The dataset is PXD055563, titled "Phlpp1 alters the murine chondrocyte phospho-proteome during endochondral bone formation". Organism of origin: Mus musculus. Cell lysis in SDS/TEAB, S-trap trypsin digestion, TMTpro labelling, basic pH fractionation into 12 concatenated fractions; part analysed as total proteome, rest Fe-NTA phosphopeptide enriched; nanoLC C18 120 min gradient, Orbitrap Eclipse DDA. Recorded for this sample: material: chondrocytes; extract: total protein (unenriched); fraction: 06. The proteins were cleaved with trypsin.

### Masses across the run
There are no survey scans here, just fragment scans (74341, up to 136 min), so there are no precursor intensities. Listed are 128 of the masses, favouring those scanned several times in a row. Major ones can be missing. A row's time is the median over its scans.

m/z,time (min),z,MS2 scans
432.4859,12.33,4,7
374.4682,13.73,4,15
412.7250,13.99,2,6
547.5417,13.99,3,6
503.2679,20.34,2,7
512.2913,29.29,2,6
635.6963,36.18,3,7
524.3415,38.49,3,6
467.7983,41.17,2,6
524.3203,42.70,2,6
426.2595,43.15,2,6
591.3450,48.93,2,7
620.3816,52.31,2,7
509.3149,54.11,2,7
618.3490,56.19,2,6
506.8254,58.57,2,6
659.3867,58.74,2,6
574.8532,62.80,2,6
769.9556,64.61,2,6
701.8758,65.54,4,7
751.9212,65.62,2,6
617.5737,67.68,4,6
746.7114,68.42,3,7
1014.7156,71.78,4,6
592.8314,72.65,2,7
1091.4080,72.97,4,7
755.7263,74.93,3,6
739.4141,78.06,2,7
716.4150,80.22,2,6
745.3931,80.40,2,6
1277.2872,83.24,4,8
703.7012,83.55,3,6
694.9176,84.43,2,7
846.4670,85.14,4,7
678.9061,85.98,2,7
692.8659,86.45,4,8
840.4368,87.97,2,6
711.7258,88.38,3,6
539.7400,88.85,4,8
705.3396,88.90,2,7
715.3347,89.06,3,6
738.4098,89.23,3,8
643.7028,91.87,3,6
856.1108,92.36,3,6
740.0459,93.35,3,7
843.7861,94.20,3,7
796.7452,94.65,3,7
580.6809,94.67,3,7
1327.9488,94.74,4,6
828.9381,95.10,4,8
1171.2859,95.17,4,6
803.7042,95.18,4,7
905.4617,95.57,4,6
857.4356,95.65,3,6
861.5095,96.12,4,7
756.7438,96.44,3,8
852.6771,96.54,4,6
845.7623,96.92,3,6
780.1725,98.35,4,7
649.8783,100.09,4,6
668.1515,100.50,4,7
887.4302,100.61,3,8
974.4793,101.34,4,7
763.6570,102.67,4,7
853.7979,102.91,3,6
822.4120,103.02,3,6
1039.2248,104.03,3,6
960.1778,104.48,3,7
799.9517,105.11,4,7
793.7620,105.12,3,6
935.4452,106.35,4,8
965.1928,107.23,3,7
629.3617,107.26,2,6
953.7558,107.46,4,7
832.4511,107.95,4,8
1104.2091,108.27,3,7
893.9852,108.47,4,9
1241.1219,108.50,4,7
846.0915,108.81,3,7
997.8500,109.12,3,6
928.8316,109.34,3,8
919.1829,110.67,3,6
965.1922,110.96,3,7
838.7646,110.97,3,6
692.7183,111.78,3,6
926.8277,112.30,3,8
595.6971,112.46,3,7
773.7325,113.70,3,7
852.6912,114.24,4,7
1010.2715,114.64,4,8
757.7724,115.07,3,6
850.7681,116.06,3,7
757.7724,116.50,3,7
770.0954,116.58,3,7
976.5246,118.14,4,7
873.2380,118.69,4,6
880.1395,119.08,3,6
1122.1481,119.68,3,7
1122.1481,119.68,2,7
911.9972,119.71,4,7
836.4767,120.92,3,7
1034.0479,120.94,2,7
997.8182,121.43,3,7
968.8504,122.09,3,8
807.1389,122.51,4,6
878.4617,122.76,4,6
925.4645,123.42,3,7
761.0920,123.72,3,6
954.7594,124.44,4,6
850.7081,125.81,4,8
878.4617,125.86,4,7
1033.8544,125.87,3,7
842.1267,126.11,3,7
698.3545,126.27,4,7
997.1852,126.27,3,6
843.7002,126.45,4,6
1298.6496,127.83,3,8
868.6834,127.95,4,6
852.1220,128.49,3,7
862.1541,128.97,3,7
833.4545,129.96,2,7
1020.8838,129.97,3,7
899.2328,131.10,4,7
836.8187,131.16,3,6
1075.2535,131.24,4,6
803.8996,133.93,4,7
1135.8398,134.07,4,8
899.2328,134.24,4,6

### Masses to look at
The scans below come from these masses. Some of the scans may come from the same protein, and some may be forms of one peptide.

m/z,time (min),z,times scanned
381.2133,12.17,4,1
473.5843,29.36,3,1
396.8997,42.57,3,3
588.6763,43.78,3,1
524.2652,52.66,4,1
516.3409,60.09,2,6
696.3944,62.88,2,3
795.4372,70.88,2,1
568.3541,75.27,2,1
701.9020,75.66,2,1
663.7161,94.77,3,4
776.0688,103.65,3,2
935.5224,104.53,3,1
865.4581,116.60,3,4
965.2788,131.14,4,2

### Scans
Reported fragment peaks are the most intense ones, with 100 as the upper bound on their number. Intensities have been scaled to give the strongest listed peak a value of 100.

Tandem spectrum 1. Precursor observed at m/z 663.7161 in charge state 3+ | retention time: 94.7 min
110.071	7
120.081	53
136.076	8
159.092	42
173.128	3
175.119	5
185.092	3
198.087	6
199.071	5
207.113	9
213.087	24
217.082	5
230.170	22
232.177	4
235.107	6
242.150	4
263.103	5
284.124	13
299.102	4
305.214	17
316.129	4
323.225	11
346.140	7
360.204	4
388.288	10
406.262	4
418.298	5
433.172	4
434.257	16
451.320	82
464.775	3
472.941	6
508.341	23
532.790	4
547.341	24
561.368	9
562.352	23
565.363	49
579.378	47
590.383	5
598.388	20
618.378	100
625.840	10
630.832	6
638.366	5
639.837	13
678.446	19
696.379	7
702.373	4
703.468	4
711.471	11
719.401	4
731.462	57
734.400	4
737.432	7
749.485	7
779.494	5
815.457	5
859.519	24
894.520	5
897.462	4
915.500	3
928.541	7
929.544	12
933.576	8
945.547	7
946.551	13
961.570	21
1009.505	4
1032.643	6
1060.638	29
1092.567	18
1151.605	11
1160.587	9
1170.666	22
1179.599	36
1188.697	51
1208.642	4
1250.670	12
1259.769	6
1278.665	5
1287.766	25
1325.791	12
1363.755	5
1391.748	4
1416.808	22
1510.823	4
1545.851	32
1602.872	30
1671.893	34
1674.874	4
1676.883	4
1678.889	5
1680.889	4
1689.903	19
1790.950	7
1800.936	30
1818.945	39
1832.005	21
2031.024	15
What each peak is: 451.320 y1 +K[+304.2071] | 598.388 y2 +F | 711.471 y3 +L | 719.401 b3 +[+304.2071]-REE | 360.204 b3^2 | 1092.567 b6 +IME | 1179.599 b7 +S | 1278.665 b8 +V | 639.837 b8^2 | 1391.748 b9 +L | 696.379 b9^2 | 1510.823 y10-H2O | 702.373 b3-NH3 | 815.457 b4-NH3 | 630.832 b8-H2O^2 | 1151.605 a7 | 1250.670 a8 | 1363.755 a9 | 120.081 Imm-F | 305.214 intact tag
ID: [+304.2071]-REEIMESVLFK[+304.2071] [99%]
Source protein: Ataxin-2 (Atxn2, O70305)

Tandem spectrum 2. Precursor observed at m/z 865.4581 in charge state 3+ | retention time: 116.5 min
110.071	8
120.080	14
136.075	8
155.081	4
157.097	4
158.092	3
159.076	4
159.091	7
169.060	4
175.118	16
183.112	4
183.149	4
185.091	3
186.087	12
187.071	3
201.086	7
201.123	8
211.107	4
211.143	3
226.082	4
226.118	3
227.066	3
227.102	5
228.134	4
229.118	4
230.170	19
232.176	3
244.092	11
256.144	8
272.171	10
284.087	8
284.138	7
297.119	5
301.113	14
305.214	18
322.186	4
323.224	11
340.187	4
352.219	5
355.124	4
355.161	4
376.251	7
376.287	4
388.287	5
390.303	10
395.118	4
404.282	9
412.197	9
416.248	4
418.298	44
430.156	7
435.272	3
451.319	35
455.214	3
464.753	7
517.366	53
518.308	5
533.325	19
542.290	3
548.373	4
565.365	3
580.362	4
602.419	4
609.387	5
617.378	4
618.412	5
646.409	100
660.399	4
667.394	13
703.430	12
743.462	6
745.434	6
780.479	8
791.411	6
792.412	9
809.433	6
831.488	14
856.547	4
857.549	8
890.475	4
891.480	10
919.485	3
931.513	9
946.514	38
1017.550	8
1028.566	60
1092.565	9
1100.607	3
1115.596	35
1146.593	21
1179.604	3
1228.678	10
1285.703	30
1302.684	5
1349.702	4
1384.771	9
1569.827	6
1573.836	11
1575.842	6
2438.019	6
What each peak is: 175.118 y1 +R | 322.186 y2 +F | 435.272 y3 +L | 809.433 y6 +QVM[+15.9949] | 1092.565 y8 +PW | 1179.604 y9 +S | 1349.702 y11 +GL | 418.298 b1 +[+304.2071]-I | 517.366 b2 +V | 646.409 b3 +E | 703.430 b4 +G | 831.488 b5 +Q | 946.514 b6 +D | 1017.550 b7 +A | 1146.593 b8 +E | 1302.684 b10 +VG | 158.092 y1-NH3 | 518.308 y4-CH4SO | 617.378 y5-CH4SO | 745.434 y6-CH4SO | 792.412 y6-NH3 | 931.513 y7-CH4SO | 1028.566 y8-CH4SO | 1115.596 y9-CH4SO | 1228.678 y10-CH4SO | 1285.703 y11-CH4SO | 1384.771 y12-CH4SO | 390.303 a1 | 618.412 a3 | 301.113 int(GQD) | 412.197 int(PWQ) | 430.156 int(EGQD) | 120.080 Imm-F | 159.091 Imm-W | 305.214 intact tag
ID: [+304.2071]-IVEGQDAEVGLSPWQVM[+15.9949]LFR [99%]
Source protein: Prothrombin (F2, P00735, Bos taurus), a common contaminant

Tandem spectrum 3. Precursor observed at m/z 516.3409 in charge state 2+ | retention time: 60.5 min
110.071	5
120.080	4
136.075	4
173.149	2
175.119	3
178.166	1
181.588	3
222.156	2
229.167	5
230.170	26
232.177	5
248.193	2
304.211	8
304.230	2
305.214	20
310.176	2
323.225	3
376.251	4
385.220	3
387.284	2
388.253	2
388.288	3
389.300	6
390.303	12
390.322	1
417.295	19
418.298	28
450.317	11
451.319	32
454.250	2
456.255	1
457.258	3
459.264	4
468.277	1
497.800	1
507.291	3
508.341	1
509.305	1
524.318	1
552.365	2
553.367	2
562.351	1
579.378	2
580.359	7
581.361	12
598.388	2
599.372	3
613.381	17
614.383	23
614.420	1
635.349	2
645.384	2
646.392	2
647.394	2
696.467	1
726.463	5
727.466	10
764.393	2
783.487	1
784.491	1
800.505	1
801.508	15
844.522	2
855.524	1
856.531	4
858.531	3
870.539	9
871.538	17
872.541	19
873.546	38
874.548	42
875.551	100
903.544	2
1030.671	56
What each peak is: no ion series assigned
ID: none found

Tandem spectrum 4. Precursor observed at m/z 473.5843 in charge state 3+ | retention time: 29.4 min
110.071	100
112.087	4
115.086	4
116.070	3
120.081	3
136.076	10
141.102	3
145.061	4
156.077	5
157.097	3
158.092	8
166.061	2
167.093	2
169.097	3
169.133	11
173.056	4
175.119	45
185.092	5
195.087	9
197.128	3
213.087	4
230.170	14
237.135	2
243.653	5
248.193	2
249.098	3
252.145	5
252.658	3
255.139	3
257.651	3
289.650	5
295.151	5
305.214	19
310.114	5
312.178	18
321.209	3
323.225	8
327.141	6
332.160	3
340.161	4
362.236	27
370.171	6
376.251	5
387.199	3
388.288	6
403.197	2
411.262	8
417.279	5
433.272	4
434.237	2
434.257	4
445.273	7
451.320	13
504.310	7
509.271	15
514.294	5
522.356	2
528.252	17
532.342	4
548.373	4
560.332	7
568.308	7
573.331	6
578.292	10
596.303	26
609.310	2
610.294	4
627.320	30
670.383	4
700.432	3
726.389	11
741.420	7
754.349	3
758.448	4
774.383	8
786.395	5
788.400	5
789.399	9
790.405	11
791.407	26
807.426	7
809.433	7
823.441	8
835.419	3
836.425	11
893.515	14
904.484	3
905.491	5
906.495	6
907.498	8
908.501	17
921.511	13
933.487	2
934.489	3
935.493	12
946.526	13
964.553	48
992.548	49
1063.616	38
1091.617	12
What each peak is: 175.119 y1 +R | 312.178 y2 +H | 528.252 y4 +SE | 627.320 y5 +V | 726.389 y6 +V | 823.441 y7 +P | 362.236 b1 +[+304.2071]-G | 509.271 b2 +M[+15.9949] | 596.303 b3 +S | 158.092 y1-NH3 | 295.151 y2-NH3 | 609.310 y5-H2O | 610.294 y5-NH3 | 445.273 b2-CH4SO | 578.292 b3-H2O | 568.308 a3 | 110.071 Imm-H | 112.087 Imm-R-NH3 | 305.214 intact tag
ID: [+304.2071]-GM[+15.9949]SPVVSEHR [99%]
Source protein: Ataxin-2 (Atxn2, O70305)

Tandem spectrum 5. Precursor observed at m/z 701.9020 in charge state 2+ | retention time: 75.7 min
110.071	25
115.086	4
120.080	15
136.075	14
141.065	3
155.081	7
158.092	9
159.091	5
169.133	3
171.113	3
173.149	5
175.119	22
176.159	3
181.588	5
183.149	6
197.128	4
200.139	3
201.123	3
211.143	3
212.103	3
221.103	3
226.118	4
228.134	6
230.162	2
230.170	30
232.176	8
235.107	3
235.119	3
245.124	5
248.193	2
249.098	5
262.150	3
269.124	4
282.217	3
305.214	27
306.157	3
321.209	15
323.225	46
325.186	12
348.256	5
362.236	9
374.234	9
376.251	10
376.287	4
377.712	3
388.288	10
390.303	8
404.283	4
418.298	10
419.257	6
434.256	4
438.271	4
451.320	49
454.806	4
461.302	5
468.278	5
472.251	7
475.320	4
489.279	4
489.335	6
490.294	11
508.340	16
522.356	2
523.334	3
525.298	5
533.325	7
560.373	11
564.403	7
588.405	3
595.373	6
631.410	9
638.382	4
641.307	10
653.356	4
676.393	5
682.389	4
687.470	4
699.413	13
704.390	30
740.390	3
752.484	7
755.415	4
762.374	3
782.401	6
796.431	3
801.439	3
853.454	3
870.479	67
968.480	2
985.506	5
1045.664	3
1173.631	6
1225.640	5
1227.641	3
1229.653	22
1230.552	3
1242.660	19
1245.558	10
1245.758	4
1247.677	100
What each peak is: 175.119 y1 +R | 262.150 y2 +S | 489.279 y4 +NL | 699.413 y6 +PI | 870.479 y8 +GN | 985.506 y9 +D | 418.298 b1 +[+304.2071]-L | 533.325 b2 +D | 704.390 b4 +GN | 801.439 b5 +P | 158.092 y1-NH3 | 245.124 y2-NH3 | 472.251 y4-NH3 | 682.389 y6-NH3 | 796.431 y7-NH3 | 853.454 y8-NH3 | 968.480 y9-NH3 | 390.303 a1 | 676.393 a4 | 269.124 int(GNP) | 325.186 int(NPI) | 438.271 int(PINL) | 305.214 intact tag
ID: [+304.2071]-LDGNPINLSR [99%]
Source protein: Epiphycan (Epyc, P70186)

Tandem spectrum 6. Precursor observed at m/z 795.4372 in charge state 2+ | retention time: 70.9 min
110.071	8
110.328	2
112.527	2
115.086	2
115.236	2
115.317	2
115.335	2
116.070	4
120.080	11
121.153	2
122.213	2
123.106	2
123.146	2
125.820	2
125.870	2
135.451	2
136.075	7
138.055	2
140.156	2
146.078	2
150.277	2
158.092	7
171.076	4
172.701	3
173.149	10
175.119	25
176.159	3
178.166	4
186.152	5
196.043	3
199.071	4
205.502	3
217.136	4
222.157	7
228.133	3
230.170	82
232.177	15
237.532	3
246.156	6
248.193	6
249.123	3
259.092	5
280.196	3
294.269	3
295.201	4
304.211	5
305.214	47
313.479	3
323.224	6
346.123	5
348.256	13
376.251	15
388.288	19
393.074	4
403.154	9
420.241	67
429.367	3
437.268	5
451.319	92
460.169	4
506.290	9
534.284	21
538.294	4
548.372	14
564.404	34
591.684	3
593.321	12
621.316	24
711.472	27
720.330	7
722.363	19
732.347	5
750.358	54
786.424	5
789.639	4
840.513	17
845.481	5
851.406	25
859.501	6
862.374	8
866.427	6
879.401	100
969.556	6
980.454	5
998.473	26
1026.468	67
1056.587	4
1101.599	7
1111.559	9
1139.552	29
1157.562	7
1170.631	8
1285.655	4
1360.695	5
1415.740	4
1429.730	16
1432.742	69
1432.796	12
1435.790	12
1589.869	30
What each peak is: 451.319 y1 +K[+304.2071] | 564.404 y2 +L | 711.472 y3 +F | 840.513 y4 +E | 969.556 y5 +E | 1056.587 y6 +S | 1170.631 y7 +N | 420.241 b1 +[+304.2071]-D | 534.284 b2 +N | 621.316 b3 +S | 750.358 b4 +E | 879.401 b5 +E | 1026.468 b6 +F | 1139.552 b7 +L | 732.347 b4-H2O | 862.374 b5-NH3 | 506.290 a2 | 593.321 a3 | 722.363 a4 | 851.406 a5 | 998.473 a6 | 1111.559 a7 | 786.424 parent-H2O^2 | 1589.869 parent | 259.092 int(EE) | 346.123 int(SEE) | 460.169 int(NSEE) | 120.080 Imm-F | 305.214 intact tag
ID: [+304.2071]-DNSEEFLK[+304.2071] [99%]
Source protein: Ataxin-2 (Atxn2, O70305)

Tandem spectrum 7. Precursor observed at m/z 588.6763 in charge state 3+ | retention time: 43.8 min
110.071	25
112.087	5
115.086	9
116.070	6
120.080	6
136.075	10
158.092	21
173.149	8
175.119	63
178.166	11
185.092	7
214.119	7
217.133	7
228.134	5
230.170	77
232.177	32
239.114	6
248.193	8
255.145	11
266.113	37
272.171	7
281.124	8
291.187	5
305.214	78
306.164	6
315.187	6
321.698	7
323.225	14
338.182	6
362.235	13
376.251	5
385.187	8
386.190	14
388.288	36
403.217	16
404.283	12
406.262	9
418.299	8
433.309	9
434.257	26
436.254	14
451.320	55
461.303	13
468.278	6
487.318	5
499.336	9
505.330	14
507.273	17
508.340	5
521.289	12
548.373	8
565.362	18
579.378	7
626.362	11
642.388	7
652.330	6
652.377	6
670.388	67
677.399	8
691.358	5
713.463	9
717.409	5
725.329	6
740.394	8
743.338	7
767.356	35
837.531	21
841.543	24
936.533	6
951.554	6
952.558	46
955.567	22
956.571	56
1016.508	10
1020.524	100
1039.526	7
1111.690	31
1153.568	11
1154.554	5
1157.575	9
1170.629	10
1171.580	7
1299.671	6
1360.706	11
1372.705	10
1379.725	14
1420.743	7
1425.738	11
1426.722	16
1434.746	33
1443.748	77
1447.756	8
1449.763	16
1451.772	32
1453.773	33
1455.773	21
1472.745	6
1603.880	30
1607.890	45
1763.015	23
What each peak is: 451.320 y1 +K[+304.2071] | 565.362 y2 +N | 499.336 y3^2 +K[+304.2071] | 434.257 b1 +[+304.2071]-E | 521.289 b2 +S | 652.330 b3 +M | 767.356 b4 +D | 433.309 y1-H2O | 406.262 a1 | 305.214 intact tag
ID: [+304.2071]-ESMDK[+304.2071]NK[+304.2071] [90%]
Source protein: Isocitrate dehydrogenase [NAD] subunit alpha, mitochondrial (Idh3a, Q9D6R2)

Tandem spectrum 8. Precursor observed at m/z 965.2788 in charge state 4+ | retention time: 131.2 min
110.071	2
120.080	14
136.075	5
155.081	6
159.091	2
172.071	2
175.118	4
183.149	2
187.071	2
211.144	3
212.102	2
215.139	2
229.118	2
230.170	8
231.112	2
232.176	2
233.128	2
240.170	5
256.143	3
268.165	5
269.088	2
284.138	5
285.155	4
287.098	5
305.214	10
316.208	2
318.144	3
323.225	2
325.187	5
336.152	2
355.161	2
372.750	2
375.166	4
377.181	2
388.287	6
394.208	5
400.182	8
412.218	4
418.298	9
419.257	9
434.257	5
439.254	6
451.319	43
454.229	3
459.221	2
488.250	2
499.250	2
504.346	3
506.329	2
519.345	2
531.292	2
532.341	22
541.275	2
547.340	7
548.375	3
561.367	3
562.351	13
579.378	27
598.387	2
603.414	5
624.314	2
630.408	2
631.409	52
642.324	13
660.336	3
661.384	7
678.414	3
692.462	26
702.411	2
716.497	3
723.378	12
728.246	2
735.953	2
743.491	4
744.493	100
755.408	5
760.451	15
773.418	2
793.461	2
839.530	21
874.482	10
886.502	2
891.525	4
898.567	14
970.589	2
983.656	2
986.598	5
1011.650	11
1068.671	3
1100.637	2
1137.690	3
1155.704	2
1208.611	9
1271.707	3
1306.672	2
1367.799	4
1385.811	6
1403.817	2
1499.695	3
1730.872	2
What each peak is: 451.319 y1 +K[+304.2071] | 579.378 y2 +Q | 692.462 y3 +L | 839.530 y4 +F | 986.598 y5 +F | 1100.637 y6 +N | 1271.707 y8 +GN | 1730.872 y13 | 419.257 b1 +[+304.2071]-N | 532.341 b2 +L | 631.409 b3 +V | 744.493 b4 +L | 898.567 b6 +PG | 1011.650 b7 +I | 1068.671 b8 +G | 1155.704 b9 +S | 1403.817 b11 +FT | 561.367 y2-H2O | 562.351 y2-NH3 | 1137.690 b9-H2O | 1385.811 b11-H2O | 504.346 a2 | 603.414 a3 | 716.497 a4 | 983.656 a7 | 155.081 int(PG) | 172.071 int(GN) | 183.149 int(LP-CO) | 187.071 int(GE) | 211.144 int(LP) | 215.139 int(TI) | 229.118 int(ID) | 268.165 int(LPG) | 285.155 int(GNL) | 287.098 int(DGN) | 325.187 int(PGIG) | 400.182 int(IDGN) | 412.218 int(PGIGS) | 120.080 Imm-F | 305.214 intact tag
ID: [+304.2071]-NLVLPGIGSFTIIDGNLVSGEDAGNNFFLQK[+304.2071] [99%]
Source protein: NEDD8-activating enzyme E1 regulatory subunit (Nae1, Q8VBW6)

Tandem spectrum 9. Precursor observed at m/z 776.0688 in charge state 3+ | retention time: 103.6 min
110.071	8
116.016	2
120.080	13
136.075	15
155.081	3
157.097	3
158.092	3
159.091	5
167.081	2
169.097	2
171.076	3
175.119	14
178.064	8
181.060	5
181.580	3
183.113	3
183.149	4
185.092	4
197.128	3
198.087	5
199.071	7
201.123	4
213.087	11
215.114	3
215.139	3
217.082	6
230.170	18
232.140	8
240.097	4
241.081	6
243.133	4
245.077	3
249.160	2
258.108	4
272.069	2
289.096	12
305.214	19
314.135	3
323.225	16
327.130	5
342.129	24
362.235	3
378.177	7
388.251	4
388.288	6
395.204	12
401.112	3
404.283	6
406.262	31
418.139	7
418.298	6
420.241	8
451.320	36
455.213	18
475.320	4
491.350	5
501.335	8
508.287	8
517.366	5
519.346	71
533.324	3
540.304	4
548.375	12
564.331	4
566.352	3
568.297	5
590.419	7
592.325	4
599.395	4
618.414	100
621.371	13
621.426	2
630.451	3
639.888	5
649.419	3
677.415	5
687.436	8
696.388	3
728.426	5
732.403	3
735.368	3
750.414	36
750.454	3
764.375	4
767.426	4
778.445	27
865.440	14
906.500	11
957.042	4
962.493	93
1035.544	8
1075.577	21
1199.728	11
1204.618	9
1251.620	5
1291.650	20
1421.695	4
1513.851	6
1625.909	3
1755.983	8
What each peak is: 175.119 y1 +R | 232.140 y2 +G | 395.204 y3 +Y | 508.287 y4 +L | 621.371 y5 +L | 750.414 y6 +E | 865.440 y7 +D | 962.493 y8 +P | 1075.577 y9 +L | 1204.618 y10 +E | 1291.650 y11 +S | 406.262 b1 +[+304.2071]-T | 519.346 b2 +I | 618.414 b3 +V | 778.445 b4 +C[+57.0215] | 906.500 b5 +Q | 1035.544 b6 +E | 1251.620 b8 +SE | 158.092 y1-NH3 | 215.114 y2-NH3 | 378.177 y3-NH3 | 732.403 y6-H2O | 501.335 b2-H2O | 491.350 a2 | 590.419 a3 | 750.454 a4 | 185.092 int(PD-CO) | 199.071 int(ES-H2O) | 213.087 int(PD) | 215.139 int(EL-CO) | 217.082 int(ES) | 240.097 int(QE-H2O) | 243.133 int(EL) | 245.077 int(DE) | 258.108 int(QE) | 289.096 int(C[+57.0215]Q) | 342.129 int(PDE) | 418.139 int(C[+57.0215]QE) | 455.213 int(ELPD) | 568.297 int(PDELL) | 136.075 Imm-Y | 305.214 intact tag
ID: [+304.2071]-TIVC[+57.0215]QESELPDELLYGR [99%]
Source protein: LanC-like protein 2 (Lancl2, Q9JJK2)

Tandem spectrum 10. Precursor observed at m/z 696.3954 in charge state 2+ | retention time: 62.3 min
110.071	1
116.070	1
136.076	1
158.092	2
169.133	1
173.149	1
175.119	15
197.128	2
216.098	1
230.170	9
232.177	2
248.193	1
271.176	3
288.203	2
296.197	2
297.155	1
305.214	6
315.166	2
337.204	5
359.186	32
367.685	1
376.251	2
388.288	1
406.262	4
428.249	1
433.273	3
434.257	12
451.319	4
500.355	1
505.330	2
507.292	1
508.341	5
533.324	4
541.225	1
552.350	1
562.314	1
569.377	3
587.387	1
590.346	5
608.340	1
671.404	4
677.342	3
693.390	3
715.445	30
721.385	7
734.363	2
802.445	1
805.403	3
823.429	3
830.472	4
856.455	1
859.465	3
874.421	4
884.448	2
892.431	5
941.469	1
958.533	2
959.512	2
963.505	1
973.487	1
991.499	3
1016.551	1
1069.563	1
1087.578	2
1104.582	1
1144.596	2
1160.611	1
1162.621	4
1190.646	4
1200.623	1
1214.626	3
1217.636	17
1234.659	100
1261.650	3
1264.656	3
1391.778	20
What each peak is: 451.319 y1 +K[+304.2071] | 508.341 y2 +G | 671.404 y3 +Y | 802.445 y4 +M | 859.465 y5 +G | 958.533 y6 +V | 434.257 b1 +[+304.2071]-E | 533.324 b2 +V | 590.346 b3 +G | 721.385 b4 +M | 884.448 b5 +Y | 941.469 b6 +G | 406.262 a1 | 505.330 a2 | 693.390 a4 | 856.455 a5 | 1391.778 parent | 136.076 Imm-Y | 305.214 intact tag
ID: [+304.2071]-EVGMYGK[+304.2071] [90%]
Source protein: DNA damage-binding protein 1 (Ddb1, Q3U1J4)

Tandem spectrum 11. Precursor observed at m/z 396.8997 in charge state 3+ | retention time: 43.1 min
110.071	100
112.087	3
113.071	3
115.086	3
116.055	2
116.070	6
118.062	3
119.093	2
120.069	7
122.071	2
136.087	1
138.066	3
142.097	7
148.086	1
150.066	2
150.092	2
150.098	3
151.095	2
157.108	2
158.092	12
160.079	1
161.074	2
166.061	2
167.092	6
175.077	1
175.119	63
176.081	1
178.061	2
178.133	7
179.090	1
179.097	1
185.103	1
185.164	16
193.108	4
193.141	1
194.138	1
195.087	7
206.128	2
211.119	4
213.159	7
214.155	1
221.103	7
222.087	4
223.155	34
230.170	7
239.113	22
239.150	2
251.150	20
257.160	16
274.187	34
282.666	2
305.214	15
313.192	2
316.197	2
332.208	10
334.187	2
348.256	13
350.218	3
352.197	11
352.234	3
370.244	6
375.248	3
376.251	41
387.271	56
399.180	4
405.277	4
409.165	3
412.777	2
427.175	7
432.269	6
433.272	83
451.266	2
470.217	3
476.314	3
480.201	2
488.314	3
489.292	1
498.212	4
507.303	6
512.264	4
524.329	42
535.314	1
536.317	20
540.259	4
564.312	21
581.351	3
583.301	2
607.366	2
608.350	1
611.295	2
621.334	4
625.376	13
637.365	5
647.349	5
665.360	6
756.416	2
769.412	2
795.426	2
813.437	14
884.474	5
What each peak is: 175.119 y1 +R | 274.187 y2 +V | 387.271 y3 +I | 194.138 y3^2 | 524.329 y4 +H | 625.376 y5 +T | 313.192 y5^2 | 756.416 y6 +M | 813.437 y7 +G | 376.251 b1 +[+304.2071]-A | 433.272 b2 +G | 564.312 b3 +M | 665.360 b4 +T | 157.108 y1-H2O | 158.092 y1-NH3 | 257.160 y2-NH3 | 370.244 y3-NH3 | 507.303 y4-NH3 | 607.366 y5-H2O | 608.350 y5-NH3 | 795.426 y7-H2O | 647.349 b4-H2O | 348.256 a1 | 405.277 a2 | 536.317 a3 | 637.365 a4 | 185.164 int(IV-CO) | 211.119 int(TH-CO) | 213.159 int(IV) | 221.103 int(TH-H2O) | 223.155 int(HI-CO) | 239.113 int(TH) | 251.150 int(HI) | 334.187 int(THI-H2O) | 350.218 int(HIV) | 352.197 int(THI) | 427.175 int(GMTH) | 451.266 int(THIV) | 110.071 Imm-H | 112.087 Imm-R-NH3 | 305.214 intact tag
ID: [+304.2071]-AGMTHIVR [99%]
Source protein: Large ribosomal subunit protein uL3 (Rpl3, P27659)

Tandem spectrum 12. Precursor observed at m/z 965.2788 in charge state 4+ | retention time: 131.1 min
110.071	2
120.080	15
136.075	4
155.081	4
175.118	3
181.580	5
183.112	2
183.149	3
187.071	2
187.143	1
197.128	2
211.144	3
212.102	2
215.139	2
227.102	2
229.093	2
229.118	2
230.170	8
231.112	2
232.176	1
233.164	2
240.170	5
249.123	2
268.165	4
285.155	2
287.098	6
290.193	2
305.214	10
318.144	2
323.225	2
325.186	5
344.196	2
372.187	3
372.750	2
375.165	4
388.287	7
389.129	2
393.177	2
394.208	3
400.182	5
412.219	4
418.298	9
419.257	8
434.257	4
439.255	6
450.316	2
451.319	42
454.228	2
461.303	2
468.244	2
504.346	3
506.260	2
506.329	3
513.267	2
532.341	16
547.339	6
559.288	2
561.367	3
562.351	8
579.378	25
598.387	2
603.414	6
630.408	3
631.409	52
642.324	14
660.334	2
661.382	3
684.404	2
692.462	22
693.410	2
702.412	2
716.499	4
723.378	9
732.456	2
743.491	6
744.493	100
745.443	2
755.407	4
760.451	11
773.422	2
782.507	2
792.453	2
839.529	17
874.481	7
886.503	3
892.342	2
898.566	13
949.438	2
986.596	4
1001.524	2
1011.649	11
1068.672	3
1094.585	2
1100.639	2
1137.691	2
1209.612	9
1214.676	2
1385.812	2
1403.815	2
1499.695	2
The same precursor as scan 8 and at about the same time. The peaks in common include scan 8's b8, b11, y1, y2, y3, y4, y5 and y6.
What each peak is: 451.319 y1 +K[+304.2071] | 579.378 y2 +Q | 290.193 y2^2 | 692.462 y3 +L | 839.529 y4 +F | 986.596 y5 +F | 1100.639 y6 +N | 1214.676 y7 +N | 419.257 b1 +[+304.2071]-N | 532.341 b2 +L | 631.409 b3 +V | 744.493 b4 +L | 898.566 b6 +PG | 1011.649 b7 +I | 1068.672 b8 +G | 1403.815 b11 +SFT | 561.367 y2-H2O | 562.351 y2-NH3 | 1137.691 b9-H2O | 1385.812 b11-H2O | 504.346 a2 | 603.414 a3 | 716.499 a4 | 155.081 int(PG) | 183.149 int(LP-CO) | 187.071 int(GE) | 187.143 int(TI-CO) | 197.128 int(TI-H2O) | 211.144 int(LP) | 215.139 int(TI) | 229.093 int(NN) | 229.118 int(ID) | 231.112 int(FT-H2O) | 249.123 int(FT) | 268.165 int(LPG) | 285.155 int(GNL) | 287.098 int(DGN) | 325.186 int(PGIG) | 389.129 int(SGED) | 393.177 int(GSFT) | 400.182 int(IDGN) | 412.219 int(PGIGS) | 559.288 int(PGIGSF) | 120.080 Imm-F | 305.214 intact tag
ID: [+304.2071]-NLVLPGIGSFTIIDGNLVSGEDAGNNFFLQK[+304.2071] [99%]
Source protein: NEDD8-activating enzyme E1 regulatory subunit (Nae1, Q8VBW6)

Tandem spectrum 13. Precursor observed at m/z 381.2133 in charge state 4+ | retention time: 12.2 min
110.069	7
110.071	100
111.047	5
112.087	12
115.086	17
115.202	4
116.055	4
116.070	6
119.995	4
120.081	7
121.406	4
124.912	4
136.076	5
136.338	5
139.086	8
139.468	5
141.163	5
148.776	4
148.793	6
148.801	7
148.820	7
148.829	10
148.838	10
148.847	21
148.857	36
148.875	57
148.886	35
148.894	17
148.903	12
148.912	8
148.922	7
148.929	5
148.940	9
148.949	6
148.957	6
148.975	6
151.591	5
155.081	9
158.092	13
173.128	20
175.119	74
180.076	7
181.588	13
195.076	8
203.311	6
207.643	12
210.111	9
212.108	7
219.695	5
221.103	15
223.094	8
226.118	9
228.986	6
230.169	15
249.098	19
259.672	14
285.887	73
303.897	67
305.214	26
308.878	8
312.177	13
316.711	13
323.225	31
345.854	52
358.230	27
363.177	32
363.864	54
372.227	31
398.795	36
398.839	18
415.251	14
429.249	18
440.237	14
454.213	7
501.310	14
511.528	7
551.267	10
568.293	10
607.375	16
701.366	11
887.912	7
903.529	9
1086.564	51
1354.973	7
What each peak is: 175.119 y1 +R | 312.177 y2 +H | 440.237 y3 +Q | 568.293 y4 +Q | 259.672 b2^2 +[+304.2071]-RG | 372.227 b4^2 +PQ | 429.249 b5^2 +N | 158.092 y1-NH3 | 212.108 y3-NH3^2 | 551.267 y4-NH3 | 501.310 b2-NH3 | 110.071 Imm-H | 112.087 Imm-R-NH3 | 305.214 intact tag
ID: [+304.2071]-RGPQNPQQHR [99%]
Source protein: Transmembrane protein 94 (Tmem94, Q7TSH8)

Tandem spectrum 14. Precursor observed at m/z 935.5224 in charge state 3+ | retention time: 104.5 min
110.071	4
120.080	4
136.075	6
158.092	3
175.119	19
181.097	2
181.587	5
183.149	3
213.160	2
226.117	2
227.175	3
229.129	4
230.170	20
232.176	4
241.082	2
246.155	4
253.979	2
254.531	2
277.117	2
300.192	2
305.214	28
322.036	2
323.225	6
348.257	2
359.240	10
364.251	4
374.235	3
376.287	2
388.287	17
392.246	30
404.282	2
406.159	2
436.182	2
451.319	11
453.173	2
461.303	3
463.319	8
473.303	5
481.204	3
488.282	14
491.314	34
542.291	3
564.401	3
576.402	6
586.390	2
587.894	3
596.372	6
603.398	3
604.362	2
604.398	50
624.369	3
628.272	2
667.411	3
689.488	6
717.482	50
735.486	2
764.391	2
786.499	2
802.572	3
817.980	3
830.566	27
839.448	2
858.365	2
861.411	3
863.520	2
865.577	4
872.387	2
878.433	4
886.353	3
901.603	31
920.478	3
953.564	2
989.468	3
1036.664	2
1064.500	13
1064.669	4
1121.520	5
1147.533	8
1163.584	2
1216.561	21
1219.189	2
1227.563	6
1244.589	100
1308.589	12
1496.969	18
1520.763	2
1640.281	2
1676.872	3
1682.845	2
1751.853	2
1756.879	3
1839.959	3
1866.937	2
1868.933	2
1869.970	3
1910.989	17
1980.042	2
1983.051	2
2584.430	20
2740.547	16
What each peak is: 175.119 y1 +R | 246.155 y2 +A | 359.240 y3 +I | 488.282 y4 +E | 764.391 y6 +FE | 878.433 y7 +N | 1064.500 y9 +EG | 1308.589 y11 +PM[+15.9949] | 392.246 b1 +[+304.2071]-S | 491.314 b2 +V | 604.398 b3 +L | 717.482 b4 +L | 830.566 b5 +L | 901.603 b6 +A | 1064.669 b7 +Y | 1496.969 b8 +K[+304.2071] | 158.092 y1-NH3 | 229.129 y2-NH3 | 861.411 y7-NH3 | 1147.533 y10-CH4SO | 1244.589 y11-CH4SO | 1839.959 y13-CH4SO | 1910.989 y14-CH4SO | 473.303 b2-H2O | 586.390 b3-H2O | 364.251 a1 | 463.319 a2 | 576.402 a3 | 689.488 a4 | 802.572 a5 | 213.160 int(VL) | 227.175 int(LL) | 277.117 int(FE) | 406.159 int(FEE) | 596.372 int(YK[+304.2071]) | 667.411 int(AYK[+304.2071]) | 120.080 Imm-F | 136.075 Imm-Y | 305.214 intact tag
ID: [+304.2071]-SVLLLAYK[+304.2071]PM[+15.9949]EGNFEEIAR [99%]
Source protein: DNA damage-binding protein 1 (Ddb1, Q3U1J4)

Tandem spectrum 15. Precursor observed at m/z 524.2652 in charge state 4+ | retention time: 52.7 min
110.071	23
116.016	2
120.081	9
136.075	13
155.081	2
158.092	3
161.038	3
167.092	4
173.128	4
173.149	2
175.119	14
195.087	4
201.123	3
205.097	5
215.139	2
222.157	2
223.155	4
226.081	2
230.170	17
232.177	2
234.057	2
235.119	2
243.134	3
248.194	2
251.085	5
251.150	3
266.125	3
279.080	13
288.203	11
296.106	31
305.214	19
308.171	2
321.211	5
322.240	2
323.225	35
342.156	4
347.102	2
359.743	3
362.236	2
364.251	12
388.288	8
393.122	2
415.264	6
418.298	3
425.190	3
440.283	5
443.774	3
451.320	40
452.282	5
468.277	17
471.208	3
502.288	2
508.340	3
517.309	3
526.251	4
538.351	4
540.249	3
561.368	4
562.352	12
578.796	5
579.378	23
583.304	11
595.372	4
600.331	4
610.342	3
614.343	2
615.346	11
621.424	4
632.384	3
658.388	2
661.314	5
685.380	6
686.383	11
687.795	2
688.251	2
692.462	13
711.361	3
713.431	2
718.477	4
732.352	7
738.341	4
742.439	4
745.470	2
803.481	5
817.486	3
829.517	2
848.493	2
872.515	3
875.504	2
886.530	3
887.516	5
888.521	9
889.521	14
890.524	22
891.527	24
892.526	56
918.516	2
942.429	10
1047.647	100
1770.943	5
What each peak is: 451.320 y1 +K[+304.2071] | 579.378 y2 +Q | 692.462 y3 +I | 829.517 y4 +H | 415.264 y4^2 | 443.774 y5^2 +G | 517.309 y6^2 +F | 610.342 y8^2 +GE | 561.368 y2-H2O | 562.352 y2-NH3 | 110.071 Imm-H | 120.081 Imm-F | 136.075 Imm-Y | 305.214 intact tag
ID: [+304.2071]-C[+57.0215]YSC[+57.0215]GEFGHIQK[+304.2071] [95%]
Source protein: CCHC-type zinc finger nucleic acid binding protein (Cnbp, P53996)

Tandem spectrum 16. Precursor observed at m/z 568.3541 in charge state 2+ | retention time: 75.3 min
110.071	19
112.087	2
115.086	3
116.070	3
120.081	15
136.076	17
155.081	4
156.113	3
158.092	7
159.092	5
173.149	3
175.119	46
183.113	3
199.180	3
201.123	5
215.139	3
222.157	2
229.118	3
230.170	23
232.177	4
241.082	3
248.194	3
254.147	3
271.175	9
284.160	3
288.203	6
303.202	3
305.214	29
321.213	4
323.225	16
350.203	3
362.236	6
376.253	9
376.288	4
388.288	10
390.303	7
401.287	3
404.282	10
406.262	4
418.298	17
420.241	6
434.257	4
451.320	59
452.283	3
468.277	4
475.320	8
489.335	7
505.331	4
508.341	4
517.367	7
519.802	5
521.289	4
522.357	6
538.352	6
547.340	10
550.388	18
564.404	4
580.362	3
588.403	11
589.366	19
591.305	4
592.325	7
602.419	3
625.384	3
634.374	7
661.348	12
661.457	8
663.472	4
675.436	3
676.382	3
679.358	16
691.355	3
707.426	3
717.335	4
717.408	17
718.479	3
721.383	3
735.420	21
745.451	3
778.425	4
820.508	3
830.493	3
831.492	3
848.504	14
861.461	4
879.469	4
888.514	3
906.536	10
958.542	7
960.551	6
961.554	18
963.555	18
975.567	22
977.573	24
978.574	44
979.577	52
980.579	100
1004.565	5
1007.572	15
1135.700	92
What each peak is: 175.119 y1 +R | 288.203 y2 +L | 401.287 y3 +L | 589.366 y5 +ST | 418.298 b1 +[+304.2071]-L | 547.340 b2 +E | 634.374 b3 +S | 735.420 b4 +T | 848.504 b5 +L | 158.092 y1-NH3 | 271.175 y2-NH3 | 717.408 b4-H2O | 830.493 b5-H2O | 390.303 a1 | 707.426 a4 | 820.508 a5 | 1135.700 parent | 112.087 Imm-R-NH3 | 305.214 intact tag
ID: [+304.2071]-LESTLLR [70%]; else [+304.2071]-LESTLIR [10%]
The sequence fits with Ile and with Leu.
Source protein: NEDD8-activating enzyme E1 regulatory subunit (Nae1, Q8VBW6) (or a close relative), if the peptide is right

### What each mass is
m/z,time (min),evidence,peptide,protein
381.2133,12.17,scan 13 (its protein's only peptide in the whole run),[+304.2071]-RGPQNPQQHR,Tmem94 (rests on one peptide)
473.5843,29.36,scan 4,[+304.2071]-GM[+15.9949]SPVVSEHR,Atxn2
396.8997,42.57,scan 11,[+304.2071]-AGMTHIVR,Rpl3
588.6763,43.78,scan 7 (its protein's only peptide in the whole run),[+304.2071]-ESMDK[+304.2071]NK[+304.2071],Idh3a (rests on one peptide)
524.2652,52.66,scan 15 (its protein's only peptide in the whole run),[+304.2071]-C[+57.0215]YSC[+57.0215]GEFGHIQK[+304.2071],Cnbp (rests on one peptide)
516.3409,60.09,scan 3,unassigned,-
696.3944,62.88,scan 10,[+304.2071]-EVGMYGK[+304.2071],Ddb1
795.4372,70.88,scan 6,[+304.2071]-DNSEEFLK[+304.2071],Atxn2
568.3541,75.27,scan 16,[+304.2071]-LESTLLR (uncertain),"Nae1 (or a close relative), if the peptide is right"
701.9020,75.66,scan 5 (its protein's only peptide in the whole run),[+304.2071]-LDGNPINLSR,Epyc (rests on one peptide)
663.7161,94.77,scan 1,[+304.2071]-REEIMESVLFK[+304.2071],Atxn2
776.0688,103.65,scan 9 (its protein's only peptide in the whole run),[+304.2071]-TIVC[+57.0215]QESELPDELLYGR,Lancl2 (rests on one peptide)
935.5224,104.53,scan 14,[+304.2071]-SVLLLAYK[+304.2071]PM[+15.9949]EGNFEEIAR,Ddb1
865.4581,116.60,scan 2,[+304.2071]-IVEGQDAEVGLSPWQVM[+15.9949]LFR,"F2 of Bos taurus, a contaminant"
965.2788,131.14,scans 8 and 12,[+304.2071]-NLVLPGIGSFTIIDGNLVSGEDAGNNFFLQK[+304.2071],Nae1

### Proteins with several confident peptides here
- Scans 1, 4 and 6: 3 peptides of Ataxin-2 (Atxn2, O70305). These scans cover residues 291-301, 398-405 and 751-760 of its 1285 residues.
- Scans 10 and 14: 2 peptides of DNA damage-binding protein 1 (Ddb1, Q3U1J4). These scans cover residues 54-60 and 929-947 of its 1140 residues.